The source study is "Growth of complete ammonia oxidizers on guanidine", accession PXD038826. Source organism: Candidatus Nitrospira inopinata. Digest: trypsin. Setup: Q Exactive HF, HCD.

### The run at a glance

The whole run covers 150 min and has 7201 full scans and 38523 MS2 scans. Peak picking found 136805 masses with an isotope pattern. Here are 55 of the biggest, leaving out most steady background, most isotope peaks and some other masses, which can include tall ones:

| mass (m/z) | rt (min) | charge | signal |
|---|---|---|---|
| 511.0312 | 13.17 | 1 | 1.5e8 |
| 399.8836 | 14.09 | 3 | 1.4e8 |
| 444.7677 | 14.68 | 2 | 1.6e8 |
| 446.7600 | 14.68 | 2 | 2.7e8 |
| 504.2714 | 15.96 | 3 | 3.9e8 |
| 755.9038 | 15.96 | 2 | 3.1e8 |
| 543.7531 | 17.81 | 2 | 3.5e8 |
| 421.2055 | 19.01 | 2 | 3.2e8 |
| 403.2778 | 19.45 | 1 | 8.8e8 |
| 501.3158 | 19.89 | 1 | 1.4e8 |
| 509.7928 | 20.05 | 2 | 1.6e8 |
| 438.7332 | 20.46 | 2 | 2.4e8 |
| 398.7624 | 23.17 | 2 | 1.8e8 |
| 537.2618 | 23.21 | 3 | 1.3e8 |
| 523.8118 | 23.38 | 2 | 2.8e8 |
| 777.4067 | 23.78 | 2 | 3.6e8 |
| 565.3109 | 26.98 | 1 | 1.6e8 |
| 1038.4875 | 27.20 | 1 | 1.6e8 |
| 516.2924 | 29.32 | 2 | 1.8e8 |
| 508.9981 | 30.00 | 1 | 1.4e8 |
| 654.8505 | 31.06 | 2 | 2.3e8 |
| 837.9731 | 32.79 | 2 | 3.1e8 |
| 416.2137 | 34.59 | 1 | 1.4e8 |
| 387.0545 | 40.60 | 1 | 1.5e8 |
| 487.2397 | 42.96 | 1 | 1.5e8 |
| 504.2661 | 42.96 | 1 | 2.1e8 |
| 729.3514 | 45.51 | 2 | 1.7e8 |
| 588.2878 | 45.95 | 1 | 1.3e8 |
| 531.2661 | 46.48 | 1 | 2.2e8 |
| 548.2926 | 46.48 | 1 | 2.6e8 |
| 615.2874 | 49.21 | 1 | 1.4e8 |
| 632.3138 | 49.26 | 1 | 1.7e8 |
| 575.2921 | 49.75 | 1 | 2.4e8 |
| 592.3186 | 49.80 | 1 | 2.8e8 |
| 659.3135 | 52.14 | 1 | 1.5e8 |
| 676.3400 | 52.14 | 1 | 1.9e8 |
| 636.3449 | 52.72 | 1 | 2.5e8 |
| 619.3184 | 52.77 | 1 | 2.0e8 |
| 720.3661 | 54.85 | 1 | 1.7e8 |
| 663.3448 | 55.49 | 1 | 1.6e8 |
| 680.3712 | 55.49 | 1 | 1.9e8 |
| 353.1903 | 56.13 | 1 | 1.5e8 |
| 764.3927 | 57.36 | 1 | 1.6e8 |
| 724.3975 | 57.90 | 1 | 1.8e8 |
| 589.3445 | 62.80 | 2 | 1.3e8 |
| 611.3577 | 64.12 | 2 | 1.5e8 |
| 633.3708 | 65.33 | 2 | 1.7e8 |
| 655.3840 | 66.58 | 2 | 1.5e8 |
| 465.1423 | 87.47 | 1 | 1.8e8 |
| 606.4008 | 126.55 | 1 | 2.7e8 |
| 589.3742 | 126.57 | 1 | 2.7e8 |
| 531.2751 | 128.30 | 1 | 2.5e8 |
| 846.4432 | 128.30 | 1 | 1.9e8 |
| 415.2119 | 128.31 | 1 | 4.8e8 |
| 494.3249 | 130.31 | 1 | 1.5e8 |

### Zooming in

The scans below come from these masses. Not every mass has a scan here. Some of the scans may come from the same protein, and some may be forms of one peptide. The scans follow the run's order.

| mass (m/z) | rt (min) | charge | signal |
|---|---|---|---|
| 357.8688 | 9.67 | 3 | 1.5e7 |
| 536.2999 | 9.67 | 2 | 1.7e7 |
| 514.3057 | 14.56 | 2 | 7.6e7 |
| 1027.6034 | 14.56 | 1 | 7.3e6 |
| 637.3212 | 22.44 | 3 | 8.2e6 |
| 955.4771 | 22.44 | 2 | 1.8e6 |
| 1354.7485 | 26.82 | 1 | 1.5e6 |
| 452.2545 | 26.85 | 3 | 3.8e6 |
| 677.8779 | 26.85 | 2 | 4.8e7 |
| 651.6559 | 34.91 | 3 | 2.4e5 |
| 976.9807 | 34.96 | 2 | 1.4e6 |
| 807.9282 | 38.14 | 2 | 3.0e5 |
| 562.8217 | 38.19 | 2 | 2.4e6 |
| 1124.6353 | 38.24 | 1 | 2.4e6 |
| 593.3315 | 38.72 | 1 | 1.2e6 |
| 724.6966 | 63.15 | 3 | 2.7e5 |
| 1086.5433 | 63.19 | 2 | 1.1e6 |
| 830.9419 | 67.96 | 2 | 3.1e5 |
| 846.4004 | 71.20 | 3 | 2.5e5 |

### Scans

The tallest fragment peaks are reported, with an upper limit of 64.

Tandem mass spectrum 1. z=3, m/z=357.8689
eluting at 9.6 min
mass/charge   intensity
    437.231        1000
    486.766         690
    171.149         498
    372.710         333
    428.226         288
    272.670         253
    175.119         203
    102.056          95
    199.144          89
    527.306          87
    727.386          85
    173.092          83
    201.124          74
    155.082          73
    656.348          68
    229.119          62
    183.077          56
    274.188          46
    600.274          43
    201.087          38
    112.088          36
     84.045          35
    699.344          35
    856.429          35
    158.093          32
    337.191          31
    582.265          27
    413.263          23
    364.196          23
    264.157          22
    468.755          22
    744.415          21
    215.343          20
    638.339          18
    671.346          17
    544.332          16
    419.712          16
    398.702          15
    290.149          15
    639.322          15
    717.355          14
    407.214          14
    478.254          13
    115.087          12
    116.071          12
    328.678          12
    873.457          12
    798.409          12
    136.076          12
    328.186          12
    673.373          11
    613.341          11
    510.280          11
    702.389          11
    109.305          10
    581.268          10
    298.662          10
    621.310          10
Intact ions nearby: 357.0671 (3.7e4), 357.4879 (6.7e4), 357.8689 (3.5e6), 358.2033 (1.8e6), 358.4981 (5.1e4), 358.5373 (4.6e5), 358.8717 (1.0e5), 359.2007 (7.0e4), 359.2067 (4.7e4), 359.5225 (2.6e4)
Peaks accounted for: y1 +R (175.12), y2 +V (274.19), y4 +NR (544.33), y4 2+ (272.67), y5 +E (673.37), y5 2+ (337.19), y6 +A (744.42), y6 2+ (372.71), y7 +E (873.46), y7 2+ (437.23), y8 2+ +V (486.77), b2 +VV (199.14), b3 +E (328.19), b7 (798.41), y1-NH3 (158.09), y3-NH3 (413.26), y4-NH3 (527.31), y4-NH3 2+ (264.16), y5-NH3 (656.35), y5-NH3 2+ (328.68), y6-NH3 (727.39), y6-NH3 2+ (364.20), y7-NH3 (856.43), y7-H2O 2+ (428.23), y8-NH3 2+ (478.25), a2 (171.15), int EA-CO (173.09), int EA-H2O (183.08), int EA (201.09), int VE-CO (201.12), int VE (229.12), E-H2O immonium (84.05), E immonium (102.06), R-NH3 immonium (112.09)
Peptide candidates:
1) VVEAENRVR (very strong)

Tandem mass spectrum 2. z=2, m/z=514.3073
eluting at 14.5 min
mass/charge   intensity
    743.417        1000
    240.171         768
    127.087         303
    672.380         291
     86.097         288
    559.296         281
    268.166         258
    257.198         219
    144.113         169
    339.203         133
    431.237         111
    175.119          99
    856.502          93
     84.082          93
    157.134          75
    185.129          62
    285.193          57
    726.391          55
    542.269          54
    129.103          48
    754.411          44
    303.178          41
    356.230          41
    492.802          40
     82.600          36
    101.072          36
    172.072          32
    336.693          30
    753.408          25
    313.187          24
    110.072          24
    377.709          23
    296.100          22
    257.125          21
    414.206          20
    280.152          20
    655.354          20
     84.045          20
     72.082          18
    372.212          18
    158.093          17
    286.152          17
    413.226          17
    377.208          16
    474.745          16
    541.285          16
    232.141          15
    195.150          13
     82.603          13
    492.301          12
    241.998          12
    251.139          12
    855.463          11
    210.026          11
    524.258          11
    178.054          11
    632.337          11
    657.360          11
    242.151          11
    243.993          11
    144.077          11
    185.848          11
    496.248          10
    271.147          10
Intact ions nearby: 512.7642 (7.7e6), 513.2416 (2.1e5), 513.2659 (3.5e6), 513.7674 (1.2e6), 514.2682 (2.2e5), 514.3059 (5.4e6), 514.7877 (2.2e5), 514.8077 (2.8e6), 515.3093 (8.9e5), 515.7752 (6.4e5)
Peaks accounted for: y1 +R (175.12), y2 +Q (303.18), y3 +Q (431.24), y4 +Q (559.30), y4 2+ (280.15), y5 +L (672.38), y5 2+ (336.69), y6 +A (743.42), y6 2+ (372.21), y7 +I (856.50), b2 +K(+43.01)I (285.19), b3 +A (356.23), y1-NH3 (158.09), y2-NH3 (286.15), y3-H2O (413.23), y3-NH3 (414.21), y4-H2O (541.29), y4-NH3 (542.27), y5-NH3 (655.35), y6-NH3 (726.39), b2-NH3 (268.17), b3-NH3 (339.20), a1 (144.11), a2 (257.20), int IA-CO (157.13), int IA (185.13), int LQ (242.15), int QQ (257.13), int ALQ (313.19), Q-NH3 immonium (84.05), L/I immonium (86.10), Q immonium (101.07)
Peptide candidates:
1) K(+43.01)IALQQQR (strong)

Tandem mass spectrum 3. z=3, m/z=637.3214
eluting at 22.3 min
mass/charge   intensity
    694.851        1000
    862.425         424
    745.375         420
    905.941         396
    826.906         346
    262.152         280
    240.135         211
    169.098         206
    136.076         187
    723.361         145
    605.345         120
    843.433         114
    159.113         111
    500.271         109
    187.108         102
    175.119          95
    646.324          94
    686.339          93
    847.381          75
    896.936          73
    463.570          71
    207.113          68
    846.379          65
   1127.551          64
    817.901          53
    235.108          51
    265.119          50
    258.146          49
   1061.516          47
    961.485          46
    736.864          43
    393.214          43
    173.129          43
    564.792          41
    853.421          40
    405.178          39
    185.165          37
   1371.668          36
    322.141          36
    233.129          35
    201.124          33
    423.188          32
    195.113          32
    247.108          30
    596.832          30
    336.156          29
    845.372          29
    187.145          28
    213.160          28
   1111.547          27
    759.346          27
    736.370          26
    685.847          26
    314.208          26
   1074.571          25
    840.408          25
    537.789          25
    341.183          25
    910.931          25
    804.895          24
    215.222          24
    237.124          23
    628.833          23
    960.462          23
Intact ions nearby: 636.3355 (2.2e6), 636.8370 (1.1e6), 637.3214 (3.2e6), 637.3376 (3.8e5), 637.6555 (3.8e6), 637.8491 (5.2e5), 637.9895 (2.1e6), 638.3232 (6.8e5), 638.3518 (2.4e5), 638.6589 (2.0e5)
Peaks accounted for: y1 +R (175.12), y2 +S (262.15), y7 (843.43), y8 2+ +R (500.27), y9 2+ +E (564.79), y10 2+ +Y (646.32), y11 2+ +P (694.85), y12 2+ +T (745.38), y13 2+ +Y (826.91), y14 2+ +A (862.43), y15 2+ +S (905.94), b2 +VS (187.11), b3 +A (258.15), y9-NH3 (1111.55), y11-NH3 (1371.67), y11-H2O 2+ (685.85), y11-NH3 2+ (686.34), y12-H2O 2+ (736.37), y12-NH3 2+ (736.86), y13-H2O 2+ (817.90), y14-H2O 2+ (853.42), y15-H2O 2+ (896.94), b2-H2O (169.10), b3-H2O (240.14), a2 (159.11), int AY-CO (207.11), int AY (235.11), int YT-CO (237.12), int YT-H2O (247.11), int YT (265.12), int SAY (322.14), int AYT (336.16), int SAYT (423.19), Y immonium (136.08)
Peptide candidates:
1) VSAYTPYERPQNIESR (very strong)

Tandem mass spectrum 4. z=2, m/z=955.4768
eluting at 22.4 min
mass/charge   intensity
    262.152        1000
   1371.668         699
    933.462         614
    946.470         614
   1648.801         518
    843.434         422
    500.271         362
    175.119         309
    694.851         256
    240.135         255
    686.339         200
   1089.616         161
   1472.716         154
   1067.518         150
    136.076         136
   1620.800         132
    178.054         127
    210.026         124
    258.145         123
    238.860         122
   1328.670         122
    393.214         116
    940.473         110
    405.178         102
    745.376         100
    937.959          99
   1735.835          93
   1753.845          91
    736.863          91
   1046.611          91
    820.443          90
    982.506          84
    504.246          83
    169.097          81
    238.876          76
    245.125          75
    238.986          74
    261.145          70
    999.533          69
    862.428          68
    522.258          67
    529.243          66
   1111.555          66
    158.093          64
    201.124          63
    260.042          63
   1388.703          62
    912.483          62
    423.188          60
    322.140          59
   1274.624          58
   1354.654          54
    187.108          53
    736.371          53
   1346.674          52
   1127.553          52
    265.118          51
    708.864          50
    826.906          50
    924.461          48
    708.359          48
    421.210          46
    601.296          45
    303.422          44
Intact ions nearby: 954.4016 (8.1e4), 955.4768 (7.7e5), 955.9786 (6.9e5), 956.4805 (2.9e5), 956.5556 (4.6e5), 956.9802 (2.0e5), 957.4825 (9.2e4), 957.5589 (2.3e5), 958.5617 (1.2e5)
Same neutral mass as scan 3, at another charge and at about the same time. Recurring here: that scan's y1, y2, y7, y8 2+, y11 2+, y12 2+, y13 2+ and y14 2+.
Peaks accounted for: y1 +R (175.12), y2 +S (262.15), y7 (843.43), y8 +R (999.53), y8 2+ (500.27), y11 +PYE (1388.70), y11 2+ (694.85), y12 2+ +T (745.38), y13 2+ +Y (826.91), y14 2+ +A (862.43), b2 +VS (187.11), b3 +A (258.15), b4 +Y (421.21), b5 +T (522.26), b9 (1067.52), b14 (1648.80), b15 +S (1735.84), y1-NH3 (158.09), y2-NH3 (245.13), y8-NH3 (982.51), y9-NH3 (1111.56), y11-NH3 (1371.67), y11-NH3 2+ (686.34), y12-NH3 (1472.72), y12-H2O 2+ (736.37), y12-NH3 2+ (736.86), b2-H2O (169.10), b3-H2O (240.14), b5-H2O (504.25), b6-H2O (601.30), b11-H2O (1274.62), a4 (393.21), a14 (1620.80), p-H2O 2+ (946.47), int YT (265.12), int SAY (322.14), int SAYT (423.19), Y immonium (136.08)
Peptide candidates:
1) VSAYTPYERPQNIESR (very strong)

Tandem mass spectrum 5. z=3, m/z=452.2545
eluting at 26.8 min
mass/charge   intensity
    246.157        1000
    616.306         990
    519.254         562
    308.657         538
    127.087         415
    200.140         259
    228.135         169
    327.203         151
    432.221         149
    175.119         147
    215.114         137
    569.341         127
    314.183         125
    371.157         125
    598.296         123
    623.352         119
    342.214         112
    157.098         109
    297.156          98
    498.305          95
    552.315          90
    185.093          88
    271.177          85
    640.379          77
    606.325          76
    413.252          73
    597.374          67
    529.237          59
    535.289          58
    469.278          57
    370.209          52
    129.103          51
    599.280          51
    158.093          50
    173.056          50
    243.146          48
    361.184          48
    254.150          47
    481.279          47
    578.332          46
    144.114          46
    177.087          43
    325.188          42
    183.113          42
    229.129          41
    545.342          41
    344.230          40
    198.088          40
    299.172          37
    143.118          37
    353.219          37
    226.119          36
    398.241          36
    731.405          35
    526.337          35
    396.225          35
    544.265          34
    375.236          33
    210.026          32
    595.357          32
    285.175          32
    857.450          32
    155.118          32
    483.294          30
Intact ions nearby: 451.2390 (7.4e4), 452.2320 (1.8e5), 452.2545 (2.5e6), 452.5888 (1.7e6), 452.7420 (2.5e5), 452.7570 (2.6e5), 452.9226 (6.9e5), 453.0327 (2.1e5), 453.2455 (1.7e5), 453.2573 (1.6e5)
Peaks accounted for: y1 +R (175.12), y2 +A (246.16), y3 +D (361.18), y4 +A (432.22), y5 +S (519.25), y6 +P (616.31), y6 2+ (308.66), y9 +AAV (857.45), b2 +NL (228.14), b3 +V (327.20), b4 +K(+43.01) (498.31), b5 +A (569.34), b5 2+ (285.18), b6 +A (640.38), y1-NH3 (158.09), y2-NH3 (229.13), y6-H2O (598.30), y6-NH3 (599.28), b4-NH3 (481.28), b5-NH3 (552.32), b6-NH3 (623.35), a2 (200.14), int PS-CO (157.10), int PS (185.09), int K(+43.01)A (243.15), int VK(+43.01) (271.18), int K(+43.01)AA (314.18), int VK(+43.01)A (342.21), int PSAD (371.16), int VK(+43.01)AA (413.25)
Peptide candidates:
1) NLVK(+43.01)AAVPSADAR (strong)

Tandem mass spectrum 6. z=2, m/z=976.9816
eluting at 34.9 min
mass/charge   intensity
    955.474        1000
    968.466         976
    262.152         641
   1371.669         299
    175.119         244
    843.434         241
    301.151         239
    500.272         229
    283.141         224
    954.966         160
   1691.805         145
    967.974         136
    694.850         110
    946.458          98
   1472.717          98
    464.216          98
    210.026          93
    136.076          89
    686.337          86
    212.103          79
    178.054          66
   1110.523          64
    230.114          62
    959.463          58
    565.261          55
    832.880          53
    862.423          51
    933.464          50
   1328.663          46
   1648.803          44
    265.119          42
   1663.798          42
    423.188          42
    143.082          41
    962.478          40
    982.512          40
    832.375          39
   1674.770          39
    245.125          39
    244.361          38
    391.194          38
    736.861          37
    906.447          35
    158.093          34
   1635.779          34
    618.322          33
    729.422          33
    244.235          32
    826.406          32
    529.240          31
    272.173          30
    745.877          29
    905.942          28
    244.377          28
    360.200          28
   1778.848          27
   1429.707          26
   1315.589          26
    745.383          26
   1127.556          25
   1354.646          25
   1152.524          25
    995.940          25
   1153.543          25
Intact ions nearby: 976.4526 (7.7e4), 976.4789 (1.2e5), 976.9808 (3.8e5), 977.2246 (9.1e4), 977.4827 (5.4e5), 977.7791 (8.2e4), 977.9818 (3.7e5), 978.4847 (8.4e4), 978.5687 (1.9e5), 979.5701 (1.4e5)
Compared with scan 3, this peptide measures about 43.01 Da heavier. Recurring here: that scan's y1, y2, y7, y8 2+, y11 2+, y14 2+ and y15 2+. Moved by the same mass: scan 3's b2 to 230.11, b3 to 301.15.
Peaks accounted for: y1 +R (175.12), y2 +S (262.15), y3 +E (391.19), y5 +NI (618.32), y7 +PQ (843.43), y8 2+ +R (500.27), y11 2+ +PYE (694.85), y14 2+ +AYT (862.42), y15 2+ +S (905.94), b1 +(+43.01)-V (143.08), b2 +S (230.11), b3 +A (301.15), b4 +Y (464.22), b5 +T (565.26), b9 (1110.52), b14 (1691.81), b15 +S (1778.85), y1-NH3 (158.09), y2-NH3 (245.13), y7-NH3 (826.41), y8-NH3 (982.51), y11-NH3 (1371.67), y11-NH3 2+ (686.34), y12-NH3 (1472.72), y12-NH3 2+ (736.86), y13-NH3 (1635.78), b2-H2O (212.10), b3-H2O (283.14), b14-NH3 (1674.77), p-H2O 2+ (967.97), p-NH3 2+ (968.47), int YT (265.12), int SAYT (423.19), Y immonium (136.08), y15 2+ isotope (906.45)
Peptide candidates:
1) (+43.01)-VSAYTPYERPQNIESR (strong)

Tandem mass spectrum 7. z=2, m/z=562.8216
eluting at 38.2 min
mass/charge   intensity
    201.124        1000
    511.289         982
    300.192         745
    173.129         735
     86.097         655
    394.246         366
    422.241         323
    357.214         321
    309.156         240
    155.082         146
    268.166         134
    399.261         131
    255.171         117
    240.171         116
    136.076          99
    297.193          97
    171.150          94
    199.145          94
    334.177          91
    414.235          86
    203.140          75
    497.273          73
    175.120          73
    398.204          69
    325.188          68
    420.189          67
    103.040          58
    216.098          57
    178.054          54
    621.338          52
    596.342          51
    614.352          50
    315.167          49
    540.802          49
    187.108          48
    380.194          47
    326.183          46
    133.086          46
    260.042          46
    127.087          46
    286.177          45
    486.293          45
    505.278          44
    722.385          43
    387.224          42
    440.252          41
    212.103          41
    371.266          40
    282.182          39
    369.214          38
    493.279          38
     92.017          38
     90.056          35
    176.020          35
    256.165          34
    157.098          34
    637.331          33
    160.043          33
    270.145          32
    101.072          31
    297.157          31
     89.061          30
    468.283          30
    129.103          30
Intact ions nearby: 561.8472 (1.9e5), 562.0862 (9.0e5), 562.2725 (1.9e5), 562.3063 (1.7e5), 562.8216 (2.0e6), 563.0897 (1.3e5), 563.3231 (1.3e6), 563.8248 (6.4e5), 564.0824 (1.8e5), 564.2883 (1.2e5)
Peaks accounted for: y1 +A (90.06), y2 +I (203.14), y4 +PG (357.21), y5 +G (414.24), y6 +P (511.29), b2 +SL (201.12), b3 +V (300.19), b4 +V (399.26), b5 +S (486.29), b6 +Q (614.35), b3-H2O (282.18), b5-H2O (468.28), b6-H2O (596.34), a2 (173.13), a4 (371.27), int PG-CO (127.09), int PG (155.08), int VV-CO (171.15), int VS (187.11), int VV (199.15), int GPG (212.10), int SQ (216.10), int PGI (268.17), int VVS (286.18), int VSQ-H2O (297.16), int PGPG (309.16), int VSQ (315.17), int GPGI (325.19), int QPGP (380.19), int PGPGI (422.24), L/I immonium (86.10), Q immonium (101.07)
Peptide candidates:
1) SLVVSQPGPGIA (very strong)

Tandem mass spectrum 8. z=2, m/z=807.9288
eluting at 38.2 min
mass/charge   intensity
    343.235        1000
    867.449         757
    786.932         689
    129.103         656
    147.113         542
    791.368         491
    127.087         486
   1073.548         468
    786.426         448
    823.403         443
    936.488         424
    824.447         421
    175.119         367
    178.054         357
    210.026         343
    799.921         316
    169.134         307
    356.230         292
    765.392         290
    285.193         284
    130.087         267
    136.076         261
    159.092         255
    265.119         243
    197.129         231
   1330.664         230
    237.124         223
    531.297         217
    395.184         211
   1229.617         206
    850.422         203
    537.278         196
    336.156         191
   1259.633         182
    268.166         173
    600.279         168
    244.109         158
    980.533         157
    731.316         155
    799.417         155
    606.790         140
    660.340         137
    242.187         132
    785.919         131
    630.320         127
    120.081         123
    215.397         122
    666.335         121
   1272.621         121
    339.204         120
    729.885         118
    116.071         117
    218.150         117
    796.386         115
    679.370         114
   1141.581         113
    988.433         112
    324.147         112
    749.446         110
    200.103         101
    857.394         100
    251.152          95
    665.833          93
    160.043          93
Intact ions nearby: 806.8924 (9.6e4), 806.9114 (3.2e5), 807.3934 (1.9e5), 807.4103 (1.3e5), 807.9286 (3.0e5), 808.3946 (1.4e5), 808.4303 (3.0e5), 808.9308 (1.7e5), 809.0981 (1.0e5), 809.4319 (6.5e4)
Peaks accounted for: y1 +K (147.11), y3 +PV (343.24), y5 +GM (531.30), y6 +E (660.34), y7 +Y (823.40), y8 +I (936.49), y9 +H (1073.55), y9 2+ (537.28), y10 +W (1259.63), y10 2+ (630.32), y11 +A (1330.66), y11 2+ (665.83), y12 2+ +K (729.89), b2 +(+43.01)-LK (285.19), b3 +A (356.23), b5 +WH (679.37), b9 (1141.58), b10 +M (1272.62), y1-NH3 (130.09), b2-NH3 (268.17), b3-NH3 (339.20), a1 (129.10), p-NH3 2+ (799.42), int PV-CO (169.13), int PV (197.13), int HI (251.15), int WH (324.15), int AWH (395.18), Y immonium (136.08), W immonium (159.09), y11 2+ isotope (666.34)
Peptide candidates:
1) (+43.01)-LKAWHIYEGMPVK (weak)
2) LK(+43.01)AWHIYEGMPVK (very weak)
Same sequence; the site is what is uncertain.

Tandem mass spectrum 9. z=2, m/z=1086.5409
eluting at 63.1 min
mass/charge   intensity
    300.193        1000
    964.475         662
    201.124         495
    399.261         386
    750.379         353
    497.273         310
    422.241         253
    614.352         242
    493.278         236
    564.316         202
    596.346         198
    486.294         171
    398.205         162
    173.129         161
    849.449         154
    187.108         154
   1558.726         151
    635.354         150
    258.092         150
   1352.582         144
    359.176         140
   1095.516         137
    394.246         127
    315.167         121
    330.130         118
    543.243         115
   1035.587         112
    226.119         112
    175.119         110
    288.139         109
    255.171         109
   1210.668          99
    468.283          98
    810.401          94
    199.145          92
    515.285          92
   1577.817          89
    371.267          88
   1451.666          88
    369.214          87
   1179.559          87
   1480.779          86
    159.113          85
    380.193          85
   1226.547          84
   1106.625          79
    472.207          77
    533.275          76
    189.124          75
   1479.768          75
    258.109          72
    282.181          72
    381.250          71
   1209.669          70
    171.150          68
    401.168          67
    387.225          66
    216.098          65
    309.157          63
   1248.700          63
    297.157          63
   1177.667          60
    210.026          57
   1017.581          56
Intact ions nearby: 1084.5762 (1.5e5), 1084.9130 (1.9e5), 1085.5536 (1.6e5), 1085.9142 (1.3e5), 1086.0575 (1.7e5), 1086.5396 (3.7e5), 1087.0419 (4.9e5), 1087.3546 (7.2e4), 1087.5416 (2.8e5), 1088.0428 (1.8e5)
Compared with scan 7, this peptide measures about 1047.44 Da heavier. The peaks in common include that scan's b2, b3, b4, b5 and b6. Shifted by that mass: scan 7's y6 to 1558.73 (y17 here).
Peaks accounted for: y2 +VA (189.12), y17 (1558.73), b2 +SL (201.12), b3 +V (300.19), b4 +V (399.26), b5 +S (486.29), b6 +Q (614.35), b11 (1035.59), b12 +A (1106.63), b13 +A (1177.67), b14 +A (1248.70), b17 +DVD (1577.82), y4-H2O (315.17), b3-H2O (282.18), b4-H2O (381.25), b5-H2O (468.28), b6-H2O (596.35), b11-H2O (1017.58), a2 (173.13), a4 (371.27), int AAD (258.11), int PGPG (309.16), int DVD (330.13), int QPGP (380.19), int ADVD (401.17), int PGPGI (422.24), int PGPGIA (493.28)
Peptide candidates:
1) SLVVSQPGPGIAAADVDMMGSVA (very strong)

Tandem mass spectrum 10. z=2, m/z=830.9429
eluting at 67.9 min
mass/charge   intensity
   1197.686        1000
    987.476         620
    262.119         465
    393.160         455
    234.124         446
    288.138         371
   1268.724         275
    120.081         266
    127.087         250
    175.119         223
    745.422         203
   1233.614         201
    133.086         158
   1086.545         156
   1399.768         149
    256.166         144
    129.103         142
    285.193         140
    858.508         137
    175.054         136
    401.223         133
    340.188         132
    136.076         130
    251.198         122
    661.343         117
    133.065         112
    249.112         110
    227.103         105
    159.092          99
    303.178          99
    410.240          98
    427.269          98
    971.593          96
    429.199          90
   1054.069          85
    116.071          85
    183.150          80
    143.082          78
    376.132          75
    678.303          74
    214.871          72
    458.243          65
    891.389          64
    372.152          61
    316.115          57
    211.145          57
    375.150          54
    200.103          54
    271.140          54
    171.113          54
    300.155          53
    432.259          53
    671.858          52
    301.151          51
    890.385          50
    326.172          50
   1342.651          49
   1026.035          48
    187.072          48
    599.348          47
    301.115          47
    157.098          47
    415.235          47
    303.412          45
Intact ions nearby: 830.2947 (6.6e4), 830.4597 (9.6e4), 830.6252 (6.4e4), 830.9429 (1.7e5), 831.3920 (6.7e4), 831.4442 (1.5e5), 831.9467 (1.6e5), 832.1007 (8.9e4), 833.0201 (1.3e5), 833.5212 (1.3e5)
Peaks accounted for: y1 +R (175.12), y2 +Q (303.18), y6 (745.42), y7 +I (858.51), y8 +L (971.59), y10 +PE (1197.69), y10 2+ (599.35), y11 +A (1268.72), y12 +M (1399.77), b2 +NF (262.12), b3 +M (393.16), b3-H2O (375.15), b3-NH3 (376.13), a2 (234.12), int PE (227.10), int PEL (340.19), F immonium (120.08)
Peptide candidates:
1) NFMAPELISLLEQR (very strong)

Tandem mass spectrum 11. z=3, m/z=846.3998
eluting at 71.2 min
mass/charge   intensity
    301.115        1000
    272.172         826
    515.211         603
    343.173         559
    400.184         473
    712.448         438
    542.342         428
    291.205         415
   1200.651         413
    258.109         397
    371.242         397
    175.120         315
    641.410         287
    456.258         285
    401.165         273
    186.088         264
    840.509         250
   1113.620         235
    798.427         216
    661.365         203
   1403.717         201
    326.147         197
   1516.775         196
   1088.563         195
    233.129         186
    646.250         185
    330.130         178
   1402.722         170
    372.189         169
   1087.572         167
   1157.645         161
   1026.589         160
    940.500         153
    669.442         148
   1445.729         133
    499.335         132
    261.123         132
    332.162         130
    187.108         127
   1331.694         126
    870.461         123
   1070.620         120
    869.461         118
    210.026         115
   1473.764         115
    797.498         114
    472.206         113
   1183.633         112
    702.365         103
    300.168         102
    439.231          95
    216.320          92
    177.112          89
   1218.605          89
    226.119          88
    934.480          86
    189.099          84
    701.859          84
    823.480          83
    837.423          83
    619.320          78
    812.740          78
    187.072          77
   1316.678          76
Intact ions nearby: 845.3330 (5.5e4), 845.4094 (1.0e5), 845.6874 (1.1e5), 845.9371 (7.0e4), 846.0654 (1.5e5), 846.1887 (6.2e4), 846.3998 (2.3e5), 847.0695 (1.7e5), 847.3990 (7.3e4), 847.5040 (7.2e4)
Peaks accounted for: y1 +R (175.12), y2 +P (272.17), y3 +V (371.24), y4 +K (499.34), y6 +AV (669.44), y7 +Q (797.50), y9 +SW (1070.62), y10 +S (1157.65), y12 +NM (1402.72), y12 2+ (701.86), y13 +A (1473.76), y12 2+ isotope (702.37), y12 isotope (1403.72)
Peptide candidates:
1) AAADVDM(+15.99)MGSVANMSSWQAVKVPR (weak)
2) AAADVDMM(+15.99)GSVANMSSWQAVKVPR (weak)
Same sequence; the site is what is uncertain.

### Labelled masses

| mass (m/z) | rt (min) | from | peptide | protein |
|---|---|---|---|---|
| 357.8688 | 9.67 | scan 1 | VVEAENRVR | Putative Efflux transporter, membrane fusion protein (A0A0S4KQK5) |
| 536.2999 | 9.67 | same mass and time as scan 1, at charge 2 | VVEAENRVR | Putative Efflux transporter, membrane fusion protein (A0A0S4KQK5) |
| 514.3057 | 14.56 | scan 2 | K(+43.01)IALQQQR | Putative Efflux transporter, membrane fusion protein (A0A0S4KQK5) |
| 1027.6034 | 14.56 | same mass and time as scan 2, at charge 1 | K(+43.01)IALQQQR | Putative Efflux transporter, membrane fusion protein (A0A0S4KQK5) |
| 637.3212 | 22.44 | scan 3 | VSAYTPYERPQNIESR | Putative Efflux transporter, membrane fusion protein (A0A0S4KQK5) |
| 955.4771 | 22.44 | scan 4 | VSAYTPYERPQNIESR | Putative Efflux transporter, membrane fusion protein (A0A0S4KQK5) |
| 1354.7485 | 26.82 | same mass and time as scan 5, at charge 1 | NLVK(+43.01)AAVPSADAR | Putative Efflux transporter, membrane fusion protein (A0A0S4KQK5) |
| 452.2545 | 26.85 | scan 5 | NLVK(+43.01)AAVPSADAR | Putative Efflux transporter, membrane fusion protein (A0A0S4KQK5) |
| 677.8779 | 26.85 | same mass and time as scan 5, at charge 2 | NLVK(+43.01)AAVPSADAR | Putative Efflux transporter, membrane fusion protein (A0A0S4KQK5) |
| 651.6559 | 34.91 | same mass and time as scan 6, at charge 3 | (+43.01)-VSAYTPYERPQNIESR | Putative Efflux transporter, membrane fusion protein (A0A0S4KQK5) |
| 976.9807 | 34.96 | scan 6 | (+43.01)-VSAYTPYERPQNIESR | Putative Efflux transporter, membrane fusion protein (A0A0S4KQK5) |
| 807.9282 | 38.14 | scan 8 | (+43.01)-LKAWHIYEGMPVK (site uncertain) | Putative Efflux transporter, membrane fusion protein (A0A0S4KQK5) |
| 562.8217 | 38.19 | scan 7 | SLVVSQPGPGIA | Putative Efflux transporter, membrane fusion protein (A0A0S4KQK5) |
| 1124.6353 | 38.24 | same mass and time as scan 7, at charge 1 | SLVVSQPGPGIA | Putative Efflux transporter, membrane fusion protein (A0A0S4KQK5) |
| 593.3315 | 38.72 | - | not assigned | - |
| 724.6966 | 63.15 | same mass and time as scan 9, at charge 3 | SLVVSQPGPGIAAADVDMMGSVA | Putative Efflux transporter, membrane fusion protein (A0A0S4KQK5) |
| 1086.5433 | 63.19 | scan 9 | SLVVSQPGPGIAAADVDMMGSVA | Putative Efflux transporter, membrane fusion protein (A0A0S4KQK5) |
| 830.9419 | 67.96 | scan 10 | NFMAPELISLLEQR | Putative Efflux transporter, membrane fusion protein (A0A0S4KQK5) |
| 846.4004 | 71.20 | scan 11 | AAADVDM(+15.99)MGSVANMSSWQAVKVPR (site uncertain) | Putative Efflux transporter, membrane fusion protein (A0A0S4KQK5) |

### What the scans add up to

- Scans 1, 2, 3, 4, 5, 6, 7, 8, 9, 10 and 11: 9 peptides of Putative Efflux transporter, membrane fusion protein (NITINOP_0488, A0A0S4KQK5, Candidatus Nitrospira). These scans cover residues 12-46, 81-96, 101-113, 127-148 and 167-188 of its 480 residues.